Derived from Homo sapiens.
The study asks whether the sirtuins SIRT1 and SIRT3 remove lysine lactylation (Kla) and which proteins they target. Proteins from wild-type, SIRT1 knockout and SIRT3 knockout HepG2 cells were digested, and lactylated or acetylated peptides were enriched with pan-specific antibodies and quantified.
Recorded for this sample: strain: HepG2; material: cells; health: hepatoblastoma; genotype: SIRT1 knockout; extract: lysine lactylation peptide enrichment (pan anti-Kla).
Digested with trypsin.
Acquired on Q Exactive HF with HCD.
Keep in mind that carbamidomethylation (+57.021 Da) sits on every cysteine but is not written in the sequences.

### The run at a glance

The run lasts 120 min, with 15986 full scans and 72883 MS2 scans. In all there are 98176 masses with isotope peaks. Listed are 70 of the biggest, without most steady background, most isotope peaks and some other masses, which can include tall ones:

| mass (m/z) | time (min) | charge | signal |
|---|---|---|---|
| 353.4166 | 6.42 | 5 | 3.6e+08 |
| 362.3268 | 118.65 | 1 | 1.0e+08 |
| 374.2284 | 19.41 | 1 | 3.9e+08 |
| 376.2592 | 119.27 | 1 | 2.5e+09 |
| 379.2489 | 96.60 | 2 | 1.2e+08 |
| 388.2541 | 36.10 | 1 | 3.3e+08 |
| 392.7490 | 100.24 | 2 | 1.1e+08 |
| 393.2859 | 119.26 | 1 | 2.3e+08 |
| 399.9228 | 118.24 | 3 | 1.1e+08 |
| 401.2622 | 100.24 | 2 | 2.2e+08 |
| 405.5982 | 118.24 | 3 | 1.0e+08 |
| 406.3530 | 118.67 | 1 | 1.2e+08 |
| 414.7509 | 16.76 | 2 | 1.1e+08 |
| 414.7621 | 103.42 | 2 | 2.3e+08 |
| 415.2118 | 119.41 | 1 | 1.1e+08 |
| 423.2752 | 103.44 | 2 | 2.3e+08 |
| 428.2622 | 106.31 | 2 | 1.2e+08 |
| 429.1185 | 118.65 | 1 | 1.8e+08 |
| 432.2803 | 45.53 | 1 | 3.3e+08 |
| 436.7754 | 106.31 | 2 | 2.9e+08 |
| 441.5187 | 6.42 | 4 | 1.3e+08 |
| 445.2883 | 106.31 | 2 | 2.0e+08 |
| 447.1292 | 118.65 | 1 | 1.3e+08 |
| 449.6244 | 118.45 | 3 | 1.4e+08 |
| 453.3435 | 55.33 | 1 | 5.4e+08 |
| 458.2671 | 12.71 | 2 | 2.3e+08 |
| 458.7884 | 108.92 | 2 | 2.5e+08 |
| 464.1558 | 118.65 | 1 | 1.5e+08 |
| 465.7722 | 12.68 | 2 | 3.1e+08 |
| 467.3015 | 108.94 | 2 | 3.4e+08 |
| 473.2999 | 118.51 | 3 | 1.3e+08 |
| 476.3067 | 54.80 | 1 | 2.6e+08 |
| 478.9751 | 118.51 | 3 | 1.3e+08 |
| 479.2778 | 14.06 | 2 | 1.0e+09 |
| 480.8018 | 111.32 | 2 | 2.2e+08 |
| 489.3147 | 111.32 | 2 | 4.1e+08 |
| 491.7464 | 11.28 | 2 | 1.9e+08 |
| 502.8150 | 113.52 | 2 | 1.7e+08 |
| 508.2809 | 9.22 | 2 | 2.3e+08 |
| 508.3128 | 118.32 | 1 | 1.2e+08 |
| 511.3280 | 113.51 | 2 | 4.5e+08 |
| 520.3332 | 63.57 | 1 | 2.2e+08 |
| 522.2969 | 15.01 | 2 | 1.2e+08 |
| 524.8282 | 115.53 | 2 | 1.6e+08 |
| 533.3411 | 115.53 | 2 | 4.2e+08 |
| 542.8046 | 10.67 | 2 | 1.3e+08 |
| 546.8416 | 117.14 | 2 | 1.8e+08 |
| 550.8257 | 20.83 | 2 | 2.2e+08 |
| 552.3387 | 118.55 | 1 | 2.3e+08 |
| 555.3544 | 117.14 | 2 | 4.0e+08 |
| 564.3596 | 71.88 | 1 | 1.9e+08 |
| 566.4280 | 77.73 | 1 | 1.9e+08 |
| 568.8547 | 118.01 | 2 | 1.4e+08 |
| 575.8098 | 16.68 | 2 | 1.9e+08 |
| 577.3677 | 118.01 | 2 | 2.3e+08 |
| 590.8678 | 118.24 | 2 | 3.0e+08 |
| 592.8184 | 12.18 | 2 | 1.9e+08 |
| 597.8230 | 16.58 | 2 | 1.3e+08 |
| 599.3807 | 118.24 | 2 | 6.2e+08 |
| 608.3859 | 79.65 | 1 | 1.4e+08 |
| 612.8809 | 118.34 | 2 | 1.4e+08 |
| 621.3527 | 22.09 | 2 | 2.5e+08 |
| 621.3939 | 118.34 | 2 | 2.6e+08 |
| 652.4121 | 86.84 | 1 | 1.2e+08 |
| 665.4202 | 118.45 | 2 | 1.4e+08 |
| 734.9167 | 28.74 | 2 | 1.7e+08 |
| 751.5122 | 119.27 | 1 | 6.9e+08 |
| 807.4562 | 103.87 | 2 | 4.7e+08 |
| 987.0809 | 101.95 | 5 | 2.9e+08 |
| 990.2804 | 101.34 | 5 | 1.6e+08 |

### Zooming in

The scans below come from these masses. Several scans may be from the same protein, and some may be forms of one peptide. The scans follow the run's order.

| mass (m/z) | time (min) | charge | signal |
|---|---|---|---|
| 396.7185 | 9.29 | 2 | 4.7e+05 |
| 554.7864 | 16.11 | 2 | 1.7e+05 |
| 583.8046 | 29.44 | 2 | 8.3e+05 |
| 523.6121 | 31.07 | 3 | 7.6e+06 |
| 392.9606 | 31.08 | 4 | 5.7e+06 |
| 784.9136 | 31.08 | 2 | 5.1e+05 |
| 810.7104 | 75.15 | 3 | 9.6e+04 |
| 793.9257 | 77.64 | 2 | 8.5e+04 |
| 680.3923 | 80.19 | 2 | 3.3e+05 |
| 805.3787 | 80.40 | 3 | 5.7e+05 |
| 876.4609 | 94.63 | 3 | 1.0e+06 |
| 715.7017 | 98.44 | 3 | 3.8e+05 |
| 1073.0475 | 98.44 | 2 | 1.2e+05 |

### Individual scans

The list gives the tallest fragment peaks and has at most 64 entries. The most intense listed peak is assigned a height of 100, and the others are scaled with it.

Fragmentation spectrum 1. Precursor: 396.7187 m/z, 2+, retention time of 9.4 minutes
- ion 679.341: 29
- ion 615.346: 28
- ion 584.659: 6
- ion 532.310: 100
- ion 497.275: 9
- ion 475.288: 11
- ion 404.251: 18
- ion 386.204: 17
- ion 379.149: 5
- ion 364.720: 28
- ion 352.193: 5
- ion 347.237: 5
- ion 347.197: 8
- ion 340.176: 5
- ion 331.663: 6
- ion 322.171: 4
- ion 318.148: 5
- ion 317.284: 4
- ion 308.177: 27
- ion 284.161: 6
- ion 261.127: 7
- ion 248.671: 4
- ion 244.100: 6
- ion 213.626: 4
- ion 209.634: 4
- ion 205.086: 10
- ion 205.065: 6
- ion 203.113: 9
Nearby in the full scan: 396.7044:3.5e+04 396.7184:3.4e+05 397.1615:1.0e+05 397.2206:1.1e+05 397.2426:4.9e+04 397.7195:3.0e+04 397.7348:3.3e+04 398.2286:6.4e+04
Best match: LM[Oxidation]GAGK[Lactyl]K (80%) or LM[Oxidation]GAGKK[Lactyl] (5%)
Ion assignments, taking the likeliest candidate:
- ion 679.341: 29 = y6
- ion 615.346: 28 = y6-CH4SO
- ion 584.659: 6 = ?
- ion 532.310: 100 = y5
- ion 497.275: 9 = ?
- ion 475.288: 11 = y4
- ion 404.251: 18 = y3
- ion 386.204: 17 = int. GAGK[Lactyl]
- ion 379.149: 5 = ?
- ion 364.720: 28 = parent-CH4SO²⁺
- ion 352.193: 5 = ?
- ion 347.237: 5 = ?
- ion 347.197: 8 = ?
- ion 340.176: 5 = y6²⁺
- ion 331.663: 6 = y6-NH3²⁺
- ion 322.171: 4 = ?
- ion 318.148: 5 = b3
- ion 317.284: 4 = ?
- ion 308.177: 27 = y6-CH4SO²⁺
- ion 284.161: 6 = ?
- ion 261.127: 7 = b2
- ion 248.671: 4 = ?
- ion 244.100: 6 = ?
- ion 213.626: 4 = ?
- ion 209.634: 4 = ?
- ion 205.086: 10 = ?
- ion 205.065: 6 = int. M[Oxidation]G
- ion 203.113: 9 = ?

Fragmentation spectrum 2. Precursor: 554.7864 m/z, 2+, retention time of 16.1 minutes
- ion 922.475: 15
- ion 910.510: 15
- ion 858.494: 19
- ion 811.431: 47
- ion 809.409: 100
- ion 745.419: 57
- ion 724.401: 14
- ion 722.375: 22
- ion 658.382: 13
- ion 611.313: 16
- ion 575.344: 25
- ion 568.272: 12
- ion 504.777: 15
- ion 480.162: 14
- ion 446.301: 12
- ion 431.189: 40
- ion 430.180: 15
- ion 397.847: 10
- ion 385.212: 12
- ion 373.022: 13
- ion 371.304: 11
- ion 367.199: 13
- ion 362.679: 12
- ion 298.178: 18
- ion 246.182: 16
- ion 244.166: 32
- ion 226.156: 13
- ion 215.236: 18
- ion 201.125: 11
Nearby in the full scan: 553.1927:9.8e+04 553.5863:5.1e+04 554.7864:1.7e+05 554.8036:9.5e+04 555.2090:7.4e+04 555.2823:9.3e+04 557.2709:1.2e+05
Best match: GEISM[Oxidation]EK[Lactyl]VK (90%)
Ion assignments:
- ion 922.475: 15 = y7
- ion 910.510: 15 = ?
- ion 858.494: 19 = y7-CH4SO
- ion 811.431: 47 = ?
- ion 809.409: 100 = y6
- ion 745.419: 57 = ?
- ion 724.401: 14 = ?
- ion 722.375: 22 = y5
- ion 658.382: 13 = y5-CH4SO
- ion 611.313: 16 = ?
- ion 575.344: 25 = y4
- ion 568.272: 12 = ?
- ion 504.777: 15 = ?
- ion 480.162: 14 = ?
- ion 446.301: 12 = y3
- ion 431.189: 40 = ?
- ion 430.180: 15 = ?
- ion 397.847: 10 = ?
- ion 385.212: 12 = ?
- ion 373.022: 13 = ?
- ion 371.304: 11 = ?
- ion 367.199: 13 = ?
- ion 362.679: 12 = ?
- ion 298.178: 18 = ?
- ion 246.182: 16 = y2
- ion 244.166: 32 = ?
- ion 226.156: 13 = ?
- ion 215.236: 18 = ?
- ion 201.125: 11 = ?

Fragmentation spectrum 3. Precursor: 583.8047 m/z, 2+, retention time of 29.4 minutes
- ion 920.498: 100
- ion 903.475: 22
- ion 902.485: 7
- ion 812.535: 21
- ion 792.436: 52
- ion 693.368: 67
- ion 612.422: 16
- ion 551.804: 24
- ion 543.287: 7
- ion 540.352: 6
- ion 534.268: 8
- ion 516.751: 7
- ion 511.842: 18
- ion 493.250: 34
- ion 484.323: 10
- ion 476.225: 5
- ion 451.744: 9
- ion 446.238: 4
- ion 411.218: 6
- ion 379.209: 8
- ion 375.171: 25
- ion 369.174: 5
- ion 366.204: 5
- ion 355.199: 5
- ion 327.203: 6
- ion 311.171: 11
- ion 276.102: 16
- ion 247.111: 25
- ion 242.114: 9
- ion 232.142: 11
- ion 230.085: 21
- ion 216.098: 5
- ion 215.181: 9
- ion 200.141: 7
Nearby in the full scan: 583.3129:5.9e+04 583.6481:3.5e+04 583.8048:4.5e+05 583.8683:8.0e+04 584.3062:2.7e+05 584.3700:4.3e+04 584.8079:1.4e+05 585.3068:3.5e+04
Best match: VM[Oxidation]QVK[Lactyl]NFGR (90%)
Ion assignments:
- ion 920.498: 100 = y7
- ion 903.475: 22 = y7-NH3
- ion 902.485: 7 = ?
- ion 812.535: 21 = ?
- ion 792.436: 52 = y6
- ion 693.368: 67 = y5
- ion 612.422: 16 = ?
- ion 551.804: 24 = parent-CH4SO²⁺
- ion 543.287: 7 = ?
- ion 540.352: 6 = ?
- ion 534.268: 8 = y8²⁺
- ion 516.751: 7 = ?
- ion 511.842: 18 = ?
- ion 493.250: 34 = y4
- ion 484.323: 10 = ?
- ion 476.225: 5 = y4-NH3
- ion 451.744: 9 = ?
- ion 446.238: 4 = ?
- ion 411.218: 6 = ?
- ion 379.209: 8 = y3
- ion 375.171: 25 = b3
- ion 369.174: 5 = ?
- ion 366.204: 5 = ?
- ion 355.199: 5 = ?
- ion 327.203: 6 = ?
- ion 311.171: 11 = b3-CH4SO
- ion 276.102: 16 = int. M[Oxidation]Q
- ion 247.111: 25 = b2
- ion 242.114: 9 = ?
- ion 232.142: 11 = y2
- ion 230.085: 21 = ?
- ion 216.098: 5 = ?
- ion 215.181: 9 = ?
- ion 200.141: 7 = ?

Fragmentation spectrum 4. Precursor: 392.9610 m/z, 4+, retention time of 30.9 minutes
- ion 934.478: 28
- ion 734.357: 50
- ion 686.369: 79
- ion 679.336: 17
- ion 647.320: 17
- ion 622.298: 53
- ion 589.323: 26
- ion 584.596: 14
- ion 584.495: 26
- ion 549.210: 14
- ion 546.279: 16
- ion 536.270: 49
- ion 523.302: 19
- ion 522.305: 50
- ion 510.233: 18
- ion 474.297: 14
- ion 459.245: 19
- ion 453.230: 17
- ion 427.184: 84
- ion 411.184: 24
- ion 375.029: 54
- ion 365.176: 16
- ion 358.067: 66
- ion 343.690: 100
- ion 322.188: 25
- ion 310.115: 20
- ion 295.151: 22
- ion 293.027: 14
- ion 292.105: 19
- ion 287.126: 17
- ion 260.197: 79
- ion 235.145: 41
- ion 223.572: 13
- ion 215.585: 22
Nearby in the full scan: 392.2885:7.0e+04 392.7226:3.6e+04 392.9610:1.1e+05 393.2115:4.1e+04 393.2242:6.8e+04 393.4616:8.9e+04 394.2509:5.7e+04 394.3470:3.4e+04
Best match: LVIGDHK[Lactyl]STSHFR (90%)
Ion assignments:
- ion 934.478: 28 = y7
- ion 734.357: 50 = y6
- ion 686.369: 79 = ?
- ion 679.336: 17 = ?
- ion 647.320: 17 = y5
- ion 622.298: 53 = y10²⁺
- ion 589.323: 26 = ?
- ion 584.596: 14 = ?
- ion 584.495: 26 = ?
- ion 549.210: 14 = ?
- ion 546.279: 16 = y4
- ion 536.270: 49 = y8²⁺
- ion 523.302: 19 = ?
- ion 522.305: 50 = ?
- ion 510.233: 18 = int. GDHK[Lactyl]
- ion 474.297: 14 = ?
- ion 459.245: 19 = y3
- ion 453.230: 17 = ?
- ion 427.184: 84 = ?
- ion 411.184: 24 = ?
- ion 375.029: 54 = ?
- ion 365.176: 16 = ?
- ion 358.067: 66 = ?
- ion 343.690: 100 = ?
- ion 322.188: 25 = y2
- ion 310.115: 20 = int. GDH
- ion 295.151: 22 = ?
- ion 293.027: 14 = ?
- ion 292.105: 19 = ?
- ion 287.126: 17 = ?
- ion 260.197: 79 = ?
- ion 235.145: 41 = ?
- ion 223.572: 13 = ?
- ion 215.585: 22 = ?

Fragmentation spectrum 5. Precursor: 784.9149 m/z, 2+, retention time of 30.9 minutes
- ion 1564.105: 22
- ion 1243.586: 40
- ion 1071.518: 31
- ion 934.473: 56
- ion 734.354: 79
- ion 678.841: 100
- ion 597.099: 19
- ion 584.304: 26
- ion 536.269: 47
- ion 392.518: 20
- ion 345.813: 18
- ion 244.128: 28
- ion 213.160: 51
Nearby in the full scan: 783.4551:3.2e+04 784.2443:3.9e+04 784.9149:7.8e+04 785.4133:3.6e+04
Best match: LVIGDHK[Lactyl]STSHFR (40%)
Ion assignments:
- ion 1564.105: 22 = ?
- ion 1243.586: 40 = y10
- ion 1071.518: 31 = y8
- ion 934.473: 56 = y7
- ion 734.354: 79 = y6
- ion 678.841: 100 = y11²⁺
- ion 597.099: 19 = ?
- ion 584.304: 26 = ?
- ion 536.269: 47 = y8²⁺
- ion 392.518: 20 = ?
- ion 345.813: 18 = ?
- ion 244.128: 28 = ?
- ion 213.160: 51 = b2

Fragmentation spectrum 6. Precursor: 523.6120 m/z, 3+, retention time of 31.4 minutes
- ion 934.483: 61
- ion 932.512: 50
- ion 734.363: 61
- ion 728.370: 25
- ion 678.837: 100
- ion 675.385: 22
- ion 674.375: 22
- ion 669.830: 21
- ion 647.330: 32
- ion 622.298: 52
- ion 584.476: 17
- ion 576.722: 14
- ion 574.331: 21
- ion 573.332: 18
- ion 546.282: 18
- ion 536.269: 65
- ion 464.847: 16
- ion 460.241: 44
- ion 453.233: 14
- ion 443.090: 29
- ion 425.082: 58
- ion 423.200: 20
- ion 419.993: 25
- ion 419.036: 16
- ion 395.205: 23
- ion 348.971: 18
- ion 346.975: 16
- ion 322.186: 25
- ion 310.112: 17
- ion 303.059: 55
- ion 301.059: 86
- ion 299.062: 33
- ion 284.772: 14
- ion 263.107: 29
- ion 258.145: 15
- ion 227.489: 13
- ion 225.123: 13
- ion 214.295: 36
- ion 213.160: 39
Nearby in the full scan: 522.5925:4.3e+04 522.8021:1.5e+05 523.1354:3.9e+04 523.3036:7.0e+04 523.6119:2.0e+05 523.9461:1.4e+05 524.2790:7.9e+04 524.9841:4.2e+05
The same neutral mass as scan 4, at another charge and at about the same time. Recurring here: that scan's y2, y4, y5, y6, y7, y8²⁺ and y10²⁺.
Best match: LVIGDHK[Lactyl]STSHFR (90%)
Ion assignments:
- ion 934.483: 61 = y7
- ion 932.512: 50 = ?
- ion 734.363: 61 = y6
- ion 728.370: 25 = y12²⁺
- ion 678.837: 100 = y11²⁺
- ion 675.385: 22 = ?
- ion 674.375: 22 = ?
- ion 669.830: 21 = y11-H2O²⁺
- ion 647.330: 32 = y5
- ion 622.298: 52 = y10²⁺
- ion 584.476: 17 = ?
- ion 576.722: 14 = ?
- ion 574.331: 21 = ?
- ion 573.332: 18 = ?
- ion 546.282: 18 = y4
- ion 536.269: 65 = y8²⁺
- ion 464.847: 16 = ?
- ion 460.241: 44 = ?
- ion 453.233: 14 = b8-NH3²⁺
- ion 443.090: 29 = ?
- ion 425.082: 58 = ?
- ion 423.200: 20 = int. IGDH
- ion 419.993: 25 = ?
- ion 419.036: 16 = ?
- ion 395.205: 23 = ?
- ion 348.971: 18 = ?
- ion 346.975: 16 = ?
- ion 322.186: 25 = y2
- ion 310.112: 17 = ?
- ion 303.059: 55 = ?
- ion 301.059: 86 = ?
- ion 299.062: 33 = ?
- ion 284.772: 14 = ?
- ion 263.107: 29 = ?
- ion 258.145: 15 = ?
- ion 227.489: 13 = ?
- ion 225.123: 13 = ?
- ion 214.295: 36 = ?
- ion 213.160: 39 = b2

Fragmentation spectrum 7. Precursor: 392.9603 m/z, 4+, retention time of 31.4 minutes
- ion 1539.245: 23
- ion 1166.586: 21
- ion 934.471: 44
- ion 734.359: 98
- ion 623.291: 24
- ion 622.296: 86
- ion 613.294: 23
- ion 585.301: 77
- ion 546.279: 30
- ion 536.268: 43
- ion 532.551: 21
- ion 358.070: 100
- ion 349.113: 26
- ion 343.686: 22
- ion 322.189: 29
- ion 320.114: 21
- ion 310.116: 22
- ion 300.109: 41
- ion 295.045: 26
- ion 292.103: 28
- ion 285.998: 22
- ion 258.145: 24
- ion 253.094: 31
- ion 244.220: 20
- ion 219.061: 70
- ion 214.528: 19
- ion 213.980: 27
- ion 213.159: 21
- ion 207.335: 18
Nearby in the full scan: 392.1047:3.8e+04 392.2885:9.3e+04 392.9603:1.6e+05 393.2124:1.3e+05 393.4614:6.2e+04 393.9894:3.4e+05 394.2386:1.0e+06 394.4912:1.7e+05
The same neutral mass as scan 6, in a different charge state and at about the same time. The peaks in common include scan 6's b2, y2, y4, y6, y7, y8²⁺ and y10²⁺.
Best match: LVIGDHK[Lactyl]STSHFR (90%)
Ion assignments:
- ion 1539.245: 23 = ?
- ion 1166.586: 21 = ?
- ion 934.471: 44 = y7
- ion 734.359: 98 = y6
- ion 623.291: 24 = ?
- ion 622.296: 86 = y10²⁺
- ion 613.294: 23 = y10-H2O²⁺
- ion 585.301: 77 = ?
- ion 546.279: 30 = y4
- ion 536.268: 43 = y8²⁺
- ion 532.551: 21 = ?
- ion 358.070: 100 = ?
- ion 349.113: 26 = ?
- ion 343.686: 22 = ?
- ion 322.189: 29 = y2
- ion 320.114: 21 = ?
- ion 310.116: 22 = int. GDH
- ion 300.109: 41 = ?
- ion 295.045: 26 = ?
- ion 292.103: 28 = ?
- ion 285.998: 22 = ?
- ion 258.145: 24 = ?
- ion 253.094: 31 = ?
- ion 244.220: 20 = ?
- ion 219.061: 70 = ?
- ion 214.528: 19 = ?
- ion 213.980: 27 = ?
- ion 213.159: 21 = b2
- ion 207.335: 18 = ?

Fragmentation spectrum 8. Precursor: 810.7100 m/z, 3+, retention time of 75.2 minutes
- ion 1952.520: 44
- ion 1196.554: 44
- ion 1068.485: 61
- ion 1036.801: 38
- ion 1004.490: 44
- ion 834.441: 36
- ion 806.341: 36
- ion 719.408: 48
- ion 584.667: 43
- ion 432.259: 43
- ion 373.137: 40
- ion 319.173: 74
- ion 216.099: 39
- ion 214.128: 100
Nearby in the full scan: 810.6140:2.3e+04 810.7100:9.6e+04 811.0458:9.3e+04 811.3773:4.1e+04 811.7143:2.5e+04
Best match: INEELESQYQQSM[Oxidation]DSK[Lactyl]LSGR (40%)
Ion assignments:
- ion 1952.520: 44 = ?
- ion 1196.554: 44 = y10
- ion 1068.485: 61 = y9
- ion 1036.801: 38 = ?
- ion 1004.490: 44 = ?
- ion 834.441: 36 = y7
- ion 806.341: 36 = ?
- ion 719.408: 48 = y6
- ion 584.667: 43 = ?
- ion 432.259: 43 = y4
- ion 373.137: 40 = int. NEE
- ion 319.173: 74 = y3
- ion 216.099: 39 = int. SQ
- ion 214.128: 100 = ?

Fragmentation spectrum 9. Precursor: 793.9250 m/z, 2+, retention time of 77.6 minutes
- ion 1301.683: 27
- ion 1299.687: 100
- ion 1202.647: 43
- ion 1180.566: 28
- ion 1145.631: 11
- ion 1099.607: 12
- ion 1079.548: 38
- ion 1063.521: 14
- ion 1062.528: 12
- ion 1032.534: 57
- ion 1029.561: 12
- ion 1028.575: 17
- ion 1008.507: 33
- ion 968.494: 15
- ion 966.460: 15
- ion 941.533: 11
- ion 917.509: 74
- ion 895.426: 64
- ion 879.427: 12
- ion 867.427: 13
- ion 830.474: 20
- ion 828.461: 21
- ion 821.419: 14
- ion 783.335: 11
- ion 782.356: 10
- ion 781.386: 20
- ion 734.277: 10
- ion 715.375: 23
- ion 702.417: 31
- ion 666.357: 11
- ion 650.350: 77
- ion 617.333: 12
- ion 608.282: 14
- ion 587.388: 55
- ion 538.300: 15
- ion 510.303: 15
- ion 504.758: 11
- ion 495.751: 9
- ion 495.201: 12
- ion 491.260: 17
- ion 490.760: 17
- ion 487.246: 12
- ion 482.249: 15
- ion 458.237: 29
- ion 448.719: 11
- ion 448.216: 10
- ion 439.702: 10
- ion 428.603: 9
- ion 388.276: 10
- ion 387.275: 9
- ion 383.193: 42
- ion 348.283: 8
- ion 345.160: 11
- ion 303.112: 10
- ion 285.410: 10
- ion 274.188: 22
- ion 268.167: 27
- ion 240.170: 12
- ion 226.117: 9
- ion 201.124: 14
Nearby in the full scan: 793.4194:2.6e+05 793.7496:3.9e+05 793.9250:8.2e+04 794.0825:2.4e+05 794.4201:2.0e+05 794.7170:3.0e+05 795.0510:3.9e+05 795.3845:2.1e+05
Best match: LCAAAASILGK[Lactyl]PADR with an M+1 precursor (40%)
Ion assignments:
- ion 1301.683: 27 = ?
- ion 1299.687: 100 = ?
- ion 1202.647: 43 = ?
- ion 1180.566: 28 = ?
- ion 1145.631: 11 = ?
- ion 1099.607: 12 = y10
- ion 1079.548: 38 = ?
- ion 1063.521: 14 = ?
- ion 1062.528: 12 = ?
- ion 1032.534: 57 = ?
- ion 1029.561: 12 = ?
- ion 1028.575: 17 = y9
- ion 1008.507: 33 = ?
- ion 968.494: 15 = ?
- ion 966.460: 15 = ?
- ion 941.533: 11 = y8
- ion 917.509: 74 = ?
- ion 895.426: 64 = ?
- ion 879.427: 12 = ?
- ion 867.427: 13 = ?
- ion 830.474: 20 = ?
- ion 828.461: 21 = y7
- ion 821.419: 14 = ?
- ion 783.335: 11 = ?
- ion 782.356: 10 = ?
- ion 781.386: 20 = ?
- ion 734.277: 10 = ?
- ion 715.375: 23 = y6
- ion 702.417: 31 = ?
- ion 666.357: 11 = ?
- ion 650.350: 77 = ?
- ion 617.333: 12 = ?
- ion 608.282: 14 = ?
- ion 587.388: 55 = ?
- ion 538.300: 15 = ?
- ion 510.303: 15 = ?
- ion 504.758: 11 = ?
- ion 495.751: 9 = ?
- ion 495.201: 12 = ?
- ion 491.260: 17 = ?
- ion 490.760: 17 = ?
- ion 487.246: 12 = ?
- ion 482.249: 15 = ?
- ion 458.237: 29 = y4
- ion 448.719: 11 = ?
- ion 448.216: 10 = ?
- ion 439.702: 10 = ?
- ion 428.603: 9 = ?
- ion 388.276: 10 = ?
- ion 387.275: 9 = ?
- ion 383.193: 42 = ?
- ion 348.283: 8 = ?
- ion 345.160: 11 = b3
- ion 303.112: 10 = ?
- ion 285.410: 10 = ?
- ion 274.188: 22 = ?
- ion 268.167: 27 = ?
- ion 240.170: 12 = ?
- ion 226.117: 9 = ?
- ion 201.124: 14 = ?

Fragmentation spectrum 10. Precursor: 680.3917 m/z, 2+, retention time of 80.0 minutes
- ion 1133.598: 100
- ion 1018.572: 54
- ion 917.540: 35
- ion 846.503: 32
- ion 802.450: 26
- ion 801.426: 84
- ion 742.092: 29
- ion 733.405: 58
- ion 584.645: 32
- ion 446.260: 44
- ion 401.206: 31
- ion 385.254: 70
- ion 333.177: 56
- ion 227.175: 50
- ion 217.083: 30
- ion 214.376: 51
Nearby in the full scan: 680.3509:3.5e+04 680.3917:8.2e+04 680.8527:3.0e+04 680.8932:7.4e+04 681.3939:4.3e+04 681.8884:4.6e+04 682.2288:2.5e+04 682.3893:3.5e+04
Best match: ILDTALSK[Lactyl]IGEK (90%)
Ion assignments:
- ion 1133.598: 100 = y10
- ion 1018.572: 54 = y9
- ion 917.540: 35 = y8
- ion 846.503: 32 = y7
- ion 802.450: 26 = ?
- ion 801.426: 84 = ?
- ion 742.092: 29 = ?
- ion 733.405: 58 = y6
- ion 584.645: 32 = ?
- ion 446.260: 44 = y4
- ion 401.206: 31 = ?
- ion 385.254: 70 = ?
- ion 333.177: 56 = y3
- ion 227.175: 50 = b2
- ion 217.083: 30 = int. DT
- ion 214.376: 51 = ?

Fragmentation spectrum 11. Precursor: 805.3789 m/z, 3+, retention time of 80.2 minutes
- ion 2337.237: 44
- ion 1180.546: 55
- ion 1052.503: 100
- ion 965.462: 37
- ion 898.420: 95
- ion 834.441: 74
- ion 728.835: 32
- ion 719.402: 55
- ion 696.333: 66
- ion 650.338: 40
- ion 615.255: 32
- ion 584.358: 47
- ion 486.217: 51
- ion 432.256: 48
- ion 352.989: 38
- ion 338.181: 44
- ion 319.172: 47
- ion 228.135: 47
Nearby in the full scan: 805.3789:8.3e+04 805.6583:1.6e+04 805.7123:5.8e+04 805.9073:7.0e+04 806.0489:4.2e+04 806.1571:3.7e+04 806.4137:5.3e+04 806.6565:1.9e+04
Best match: INEELESQYQQSMDSK[Lactyl]LSGR (40%)
Ion assignments:
- ion 2337.237: 44 = ?
- ion 1180.546: 55 = y10
- ion 1052.503: 100 = y9
- ion 965.462: 37 = y8
- ion 898.420: 95 = ?
- ion 834.441: 74 = y7
- ion 728.835: 32 = ?
- ion 719.402: 55 = y6
- ion 696.333: 66 = ?
- ion 650.338: 40 = ?
- ion 615.255: 32 = ?
- ion 584.358: 47 = ?
- ion 486.217: 51 = b4
- ion 432.256: 48 = y4
- ion 352.989: 38 = ?
- ion 338.181: 44 = ?
- ion 319.172: 47 = y3
- ion 228.135: 47 = b2

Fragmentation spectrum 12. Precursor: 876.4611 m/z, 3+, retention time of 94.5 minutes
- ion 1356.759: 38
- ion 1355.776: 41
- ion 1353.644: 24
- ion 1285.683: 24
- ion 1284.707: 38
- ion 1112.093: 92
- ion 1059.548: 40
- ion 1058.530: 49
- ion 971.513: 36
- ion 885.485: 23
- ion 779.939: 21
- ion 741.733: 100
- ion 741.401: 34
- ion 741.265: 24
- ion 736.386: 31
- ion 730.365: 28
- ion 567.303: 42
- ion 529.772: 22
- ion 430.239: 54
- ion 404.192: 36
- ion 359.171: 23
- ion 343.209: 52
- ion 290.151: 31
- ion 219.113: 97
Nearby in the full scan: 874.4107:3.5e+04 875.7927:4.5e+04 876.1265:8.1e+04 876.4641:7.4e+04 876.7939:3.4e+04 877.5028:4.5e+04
Best match: FAANPNQNK[Lactyl]NVALLSQLYHSPAR with an M+2 precursor (25%) or FAANPNQNK[Lactyl]N[Deamidated]VALLSQLYHSPAR with an M+1 precursor (15%)
Ion assignments, taking the likeliest candidate:
- ion 1356.759: 38 = ?
- ion 1355.776: 41 = ?
- ion 1353.644: 24 = ?
- ion 1285.683: 24 = ?
- ion 1284.707: 38 = y11
- ion 1112.093: 92 = ?
- ion 1059.548: 40 = ?
- ion 1058.530: 49 = y9
- ion 971.513: 36 = y8
- ion 885.485: 23 = ?
- ion 779.939: 21 = ?
- ion 741.733: 100 = ?
- ion 741.401: 34 = ?
- ion 741.265: 24 = ?
- ion 736.386: 31 = ?
- ion 730.365: 28 = y6
- ion 567.303: 42 = y5
- ion 529.772: 22 = y9²⁺
- ion 430.239: 54 = y4
- ion 404.192: 36 = b4
- ion 359.171: 23 = ?
- ion 343.209: 52 = y3
- ion 290.151: 31 = b3
- ion 219.113: 97 = b2

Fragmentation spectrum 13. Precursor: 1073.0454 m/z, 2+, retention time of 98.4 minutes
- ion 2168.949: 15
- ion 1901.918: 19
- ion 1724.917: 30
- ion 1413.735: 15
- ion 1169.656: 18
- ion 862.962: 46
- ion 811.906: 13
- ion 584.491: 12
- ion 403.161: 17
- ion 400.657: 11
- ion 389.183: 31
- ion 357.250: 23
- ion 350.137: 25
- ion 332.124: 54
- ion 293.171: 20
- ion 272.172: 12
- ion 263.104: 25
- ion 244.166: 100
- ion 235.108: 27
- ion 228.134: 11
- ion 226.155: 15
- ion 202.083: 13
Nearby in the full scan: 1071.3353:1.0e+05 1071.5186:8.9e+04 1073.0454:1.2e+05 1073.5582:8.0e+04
Best match: DFSAPTLEDHFNK[Lactyl]TILPK (35%)
Ion assignments:
- ion 2168.949: 15 = ?
- ion 1901.918: 19 = b16
- ion 1724.917: 30 = y14
- ion 1413.735: 15 = y11
- ion 1169.656: 18 = y9
- ion 862.962: 46 = y14²⁺
- ion 811.906: 13 = ?
- ion 584.491: 12 = ?
- ion 403.161: 17 = b4-H2O
- ion 400.657: 11 = ?
- ion 389.183: 31 = ?
- ion 357.250: 23 = y3
- ion 350.137: 25 = b3
- ion 332.124: 54 = b3-H2O
- ion 293.171: 20 = ?
- ion 272.172: 12 = ?
- ion 263.104: 25 = b2
- ion 244.166: 100 = y2
- ion 235.108: 27 = a2
- ion 228.134: 11 = ?
- ion 226.155: 15 = y2-H2O
- ion 202.083: 13 = ?

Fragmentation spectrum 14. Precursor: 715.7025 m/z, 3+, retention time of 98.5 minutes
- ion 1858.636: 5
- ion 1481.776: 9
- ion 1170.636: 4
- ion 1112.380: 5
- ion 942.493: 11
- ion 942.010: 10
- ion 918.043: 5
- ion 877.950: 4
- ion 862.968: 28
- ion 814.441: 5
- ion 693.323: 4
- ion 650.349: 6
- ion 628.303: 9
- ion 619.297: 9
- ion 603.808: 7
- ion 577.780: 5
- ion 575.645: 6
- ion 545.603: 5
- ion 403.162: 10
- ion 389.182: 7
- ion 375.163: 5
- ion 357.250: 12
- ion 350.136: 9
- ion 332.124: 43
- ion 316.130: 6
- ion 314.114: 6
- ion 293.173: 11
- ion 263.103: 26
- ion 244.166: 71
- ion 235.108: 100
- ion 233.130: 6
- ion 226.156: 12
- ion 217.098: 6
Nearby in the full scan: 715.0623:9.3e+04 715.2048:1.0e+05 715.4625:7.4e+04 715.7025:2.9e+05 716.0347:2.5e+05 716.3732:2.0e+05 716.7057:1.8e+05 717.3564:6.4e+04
Best match: DFSAPTLEDHFNK[Lactyl]TILPK (35%)
Ion assignments:
- ion 1858.636: 5 = ?
- ion 1481.776: 9 = ?
- ion 1170.636: 4 = ?
- ion 1112.380: 5 = ?
- ion 942.493: 11 = ?
- ion 942.010: 10 = y16²⁺
- ion 918.043: 5 = ?
- ion 877.950: 4 = ?
- ion 862.968: 28 = y14²⁺
- ion 814.441: 5 = y13²⁺
- ion 693.323: 4 = int. PTLEDH
- ion 650.349: 6 = ?
- ion 628.303: 9 = ?
- ion 619.297: 9 = ?
- ion 603.808: 7 = ?
- ion 577.780: 5 = ?
- ion 575.645: 6 = ?
- ion 545.603: 5 = ?
- ion 403.162: 10 = b4-H2O
- ion 389.182: 7 = ?
- ion 375.163: 5 = ?
- ion 357.250: 12 = y3
- ion 350.136: 9 = b3
- ion 332.124: 43 = b3-H2O
- ion 316.130: 6 = ?
- ion 314.114: 6 = ?
- ion 293.173: 11 = ?
- ion 263.103: 26 = b2
- ion 244.166: 71 = y2
- ion 235.108: 100 = a2
- ion 233.130: 6 = ?
- ion 226.156: 12 = y2-H2O
- ion 217.098: 6 = ?

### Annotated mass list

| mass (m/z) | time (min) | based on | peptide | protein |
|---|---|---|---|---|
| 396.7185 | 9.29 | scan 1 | LM[Oxidation]GAGK[Lactyl]K (site uncertain) | SMAP |
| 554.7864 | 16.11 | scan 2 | GEISM[Oxidation]EK[Lactyl]VK | MFAP1 |
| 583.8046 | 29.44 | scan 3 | VM[Oxidation]QVK[Lactyl]NFGR | MFAP1 |
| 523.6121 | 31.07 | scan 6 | LVIGDHK[Lactyl]STSHFR | SMAP |
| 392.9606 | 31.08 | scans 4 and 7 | LVIGDHK[Lactyl]STSHFR | SMAP |
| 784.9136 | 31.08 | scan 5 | LVIGDHK[Lactyl]STSHFR (only a guess) | SMAP, if the peptide is right |
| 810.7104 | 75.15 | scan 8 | INEELESQYQQSM[Oxidation]DSK[Lactyl]LSGR (only a guess) | SMAP, if the peptide is right |
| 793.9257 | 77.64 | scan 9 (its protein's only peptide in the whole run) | LCAAAASILGK[Lactyl]PADR with an M+1 precursor (only a guess) | DDT (or a close relative), if the peptide is right (rests on one peptide) |
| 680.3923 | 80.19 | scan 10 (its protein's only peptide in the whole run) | ILDTALSK[Lactyl]IGEK | HMBS (rests on one peptide) |
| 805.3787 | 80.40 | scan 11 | INEELESQYQQSMDSK[Lactyl]LSGR (only a guess) | SMAP, if the peptide is right |
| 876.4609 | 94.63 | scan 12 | FAANPNQNK[Lactyl]NVALLSQLYHSPAR with an M+2 precursor (only a guess) | ELAVL1, if the peptide is right |
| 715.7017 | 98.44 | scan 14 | DFSAPTLEDHFNK[Lactyl]TILPK (only a guess) | MFAP1, if the peptide is right |
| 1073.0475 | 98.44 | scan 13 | DFSAPTLEDHFNK[Lactyl]TILPK (only a guess) | MFAP1, if the peptide is right |

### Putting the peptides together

- Scans 1, 4, 6 and 7: 2 peptides of Small acidic protein (SMAP, O00193). These scans cover residues 44-50 and 56-68 of its 183 residues. Scans 5, 8 and 11 may belong here too.
- Scans 2 and 3: 2 peptides of Microfibrillar-associated protein 1 (MFAP1, P55081). These scans cover residues 27-35 and 377-385 of its 439 residues. Scans 13 and 14 may belong here too.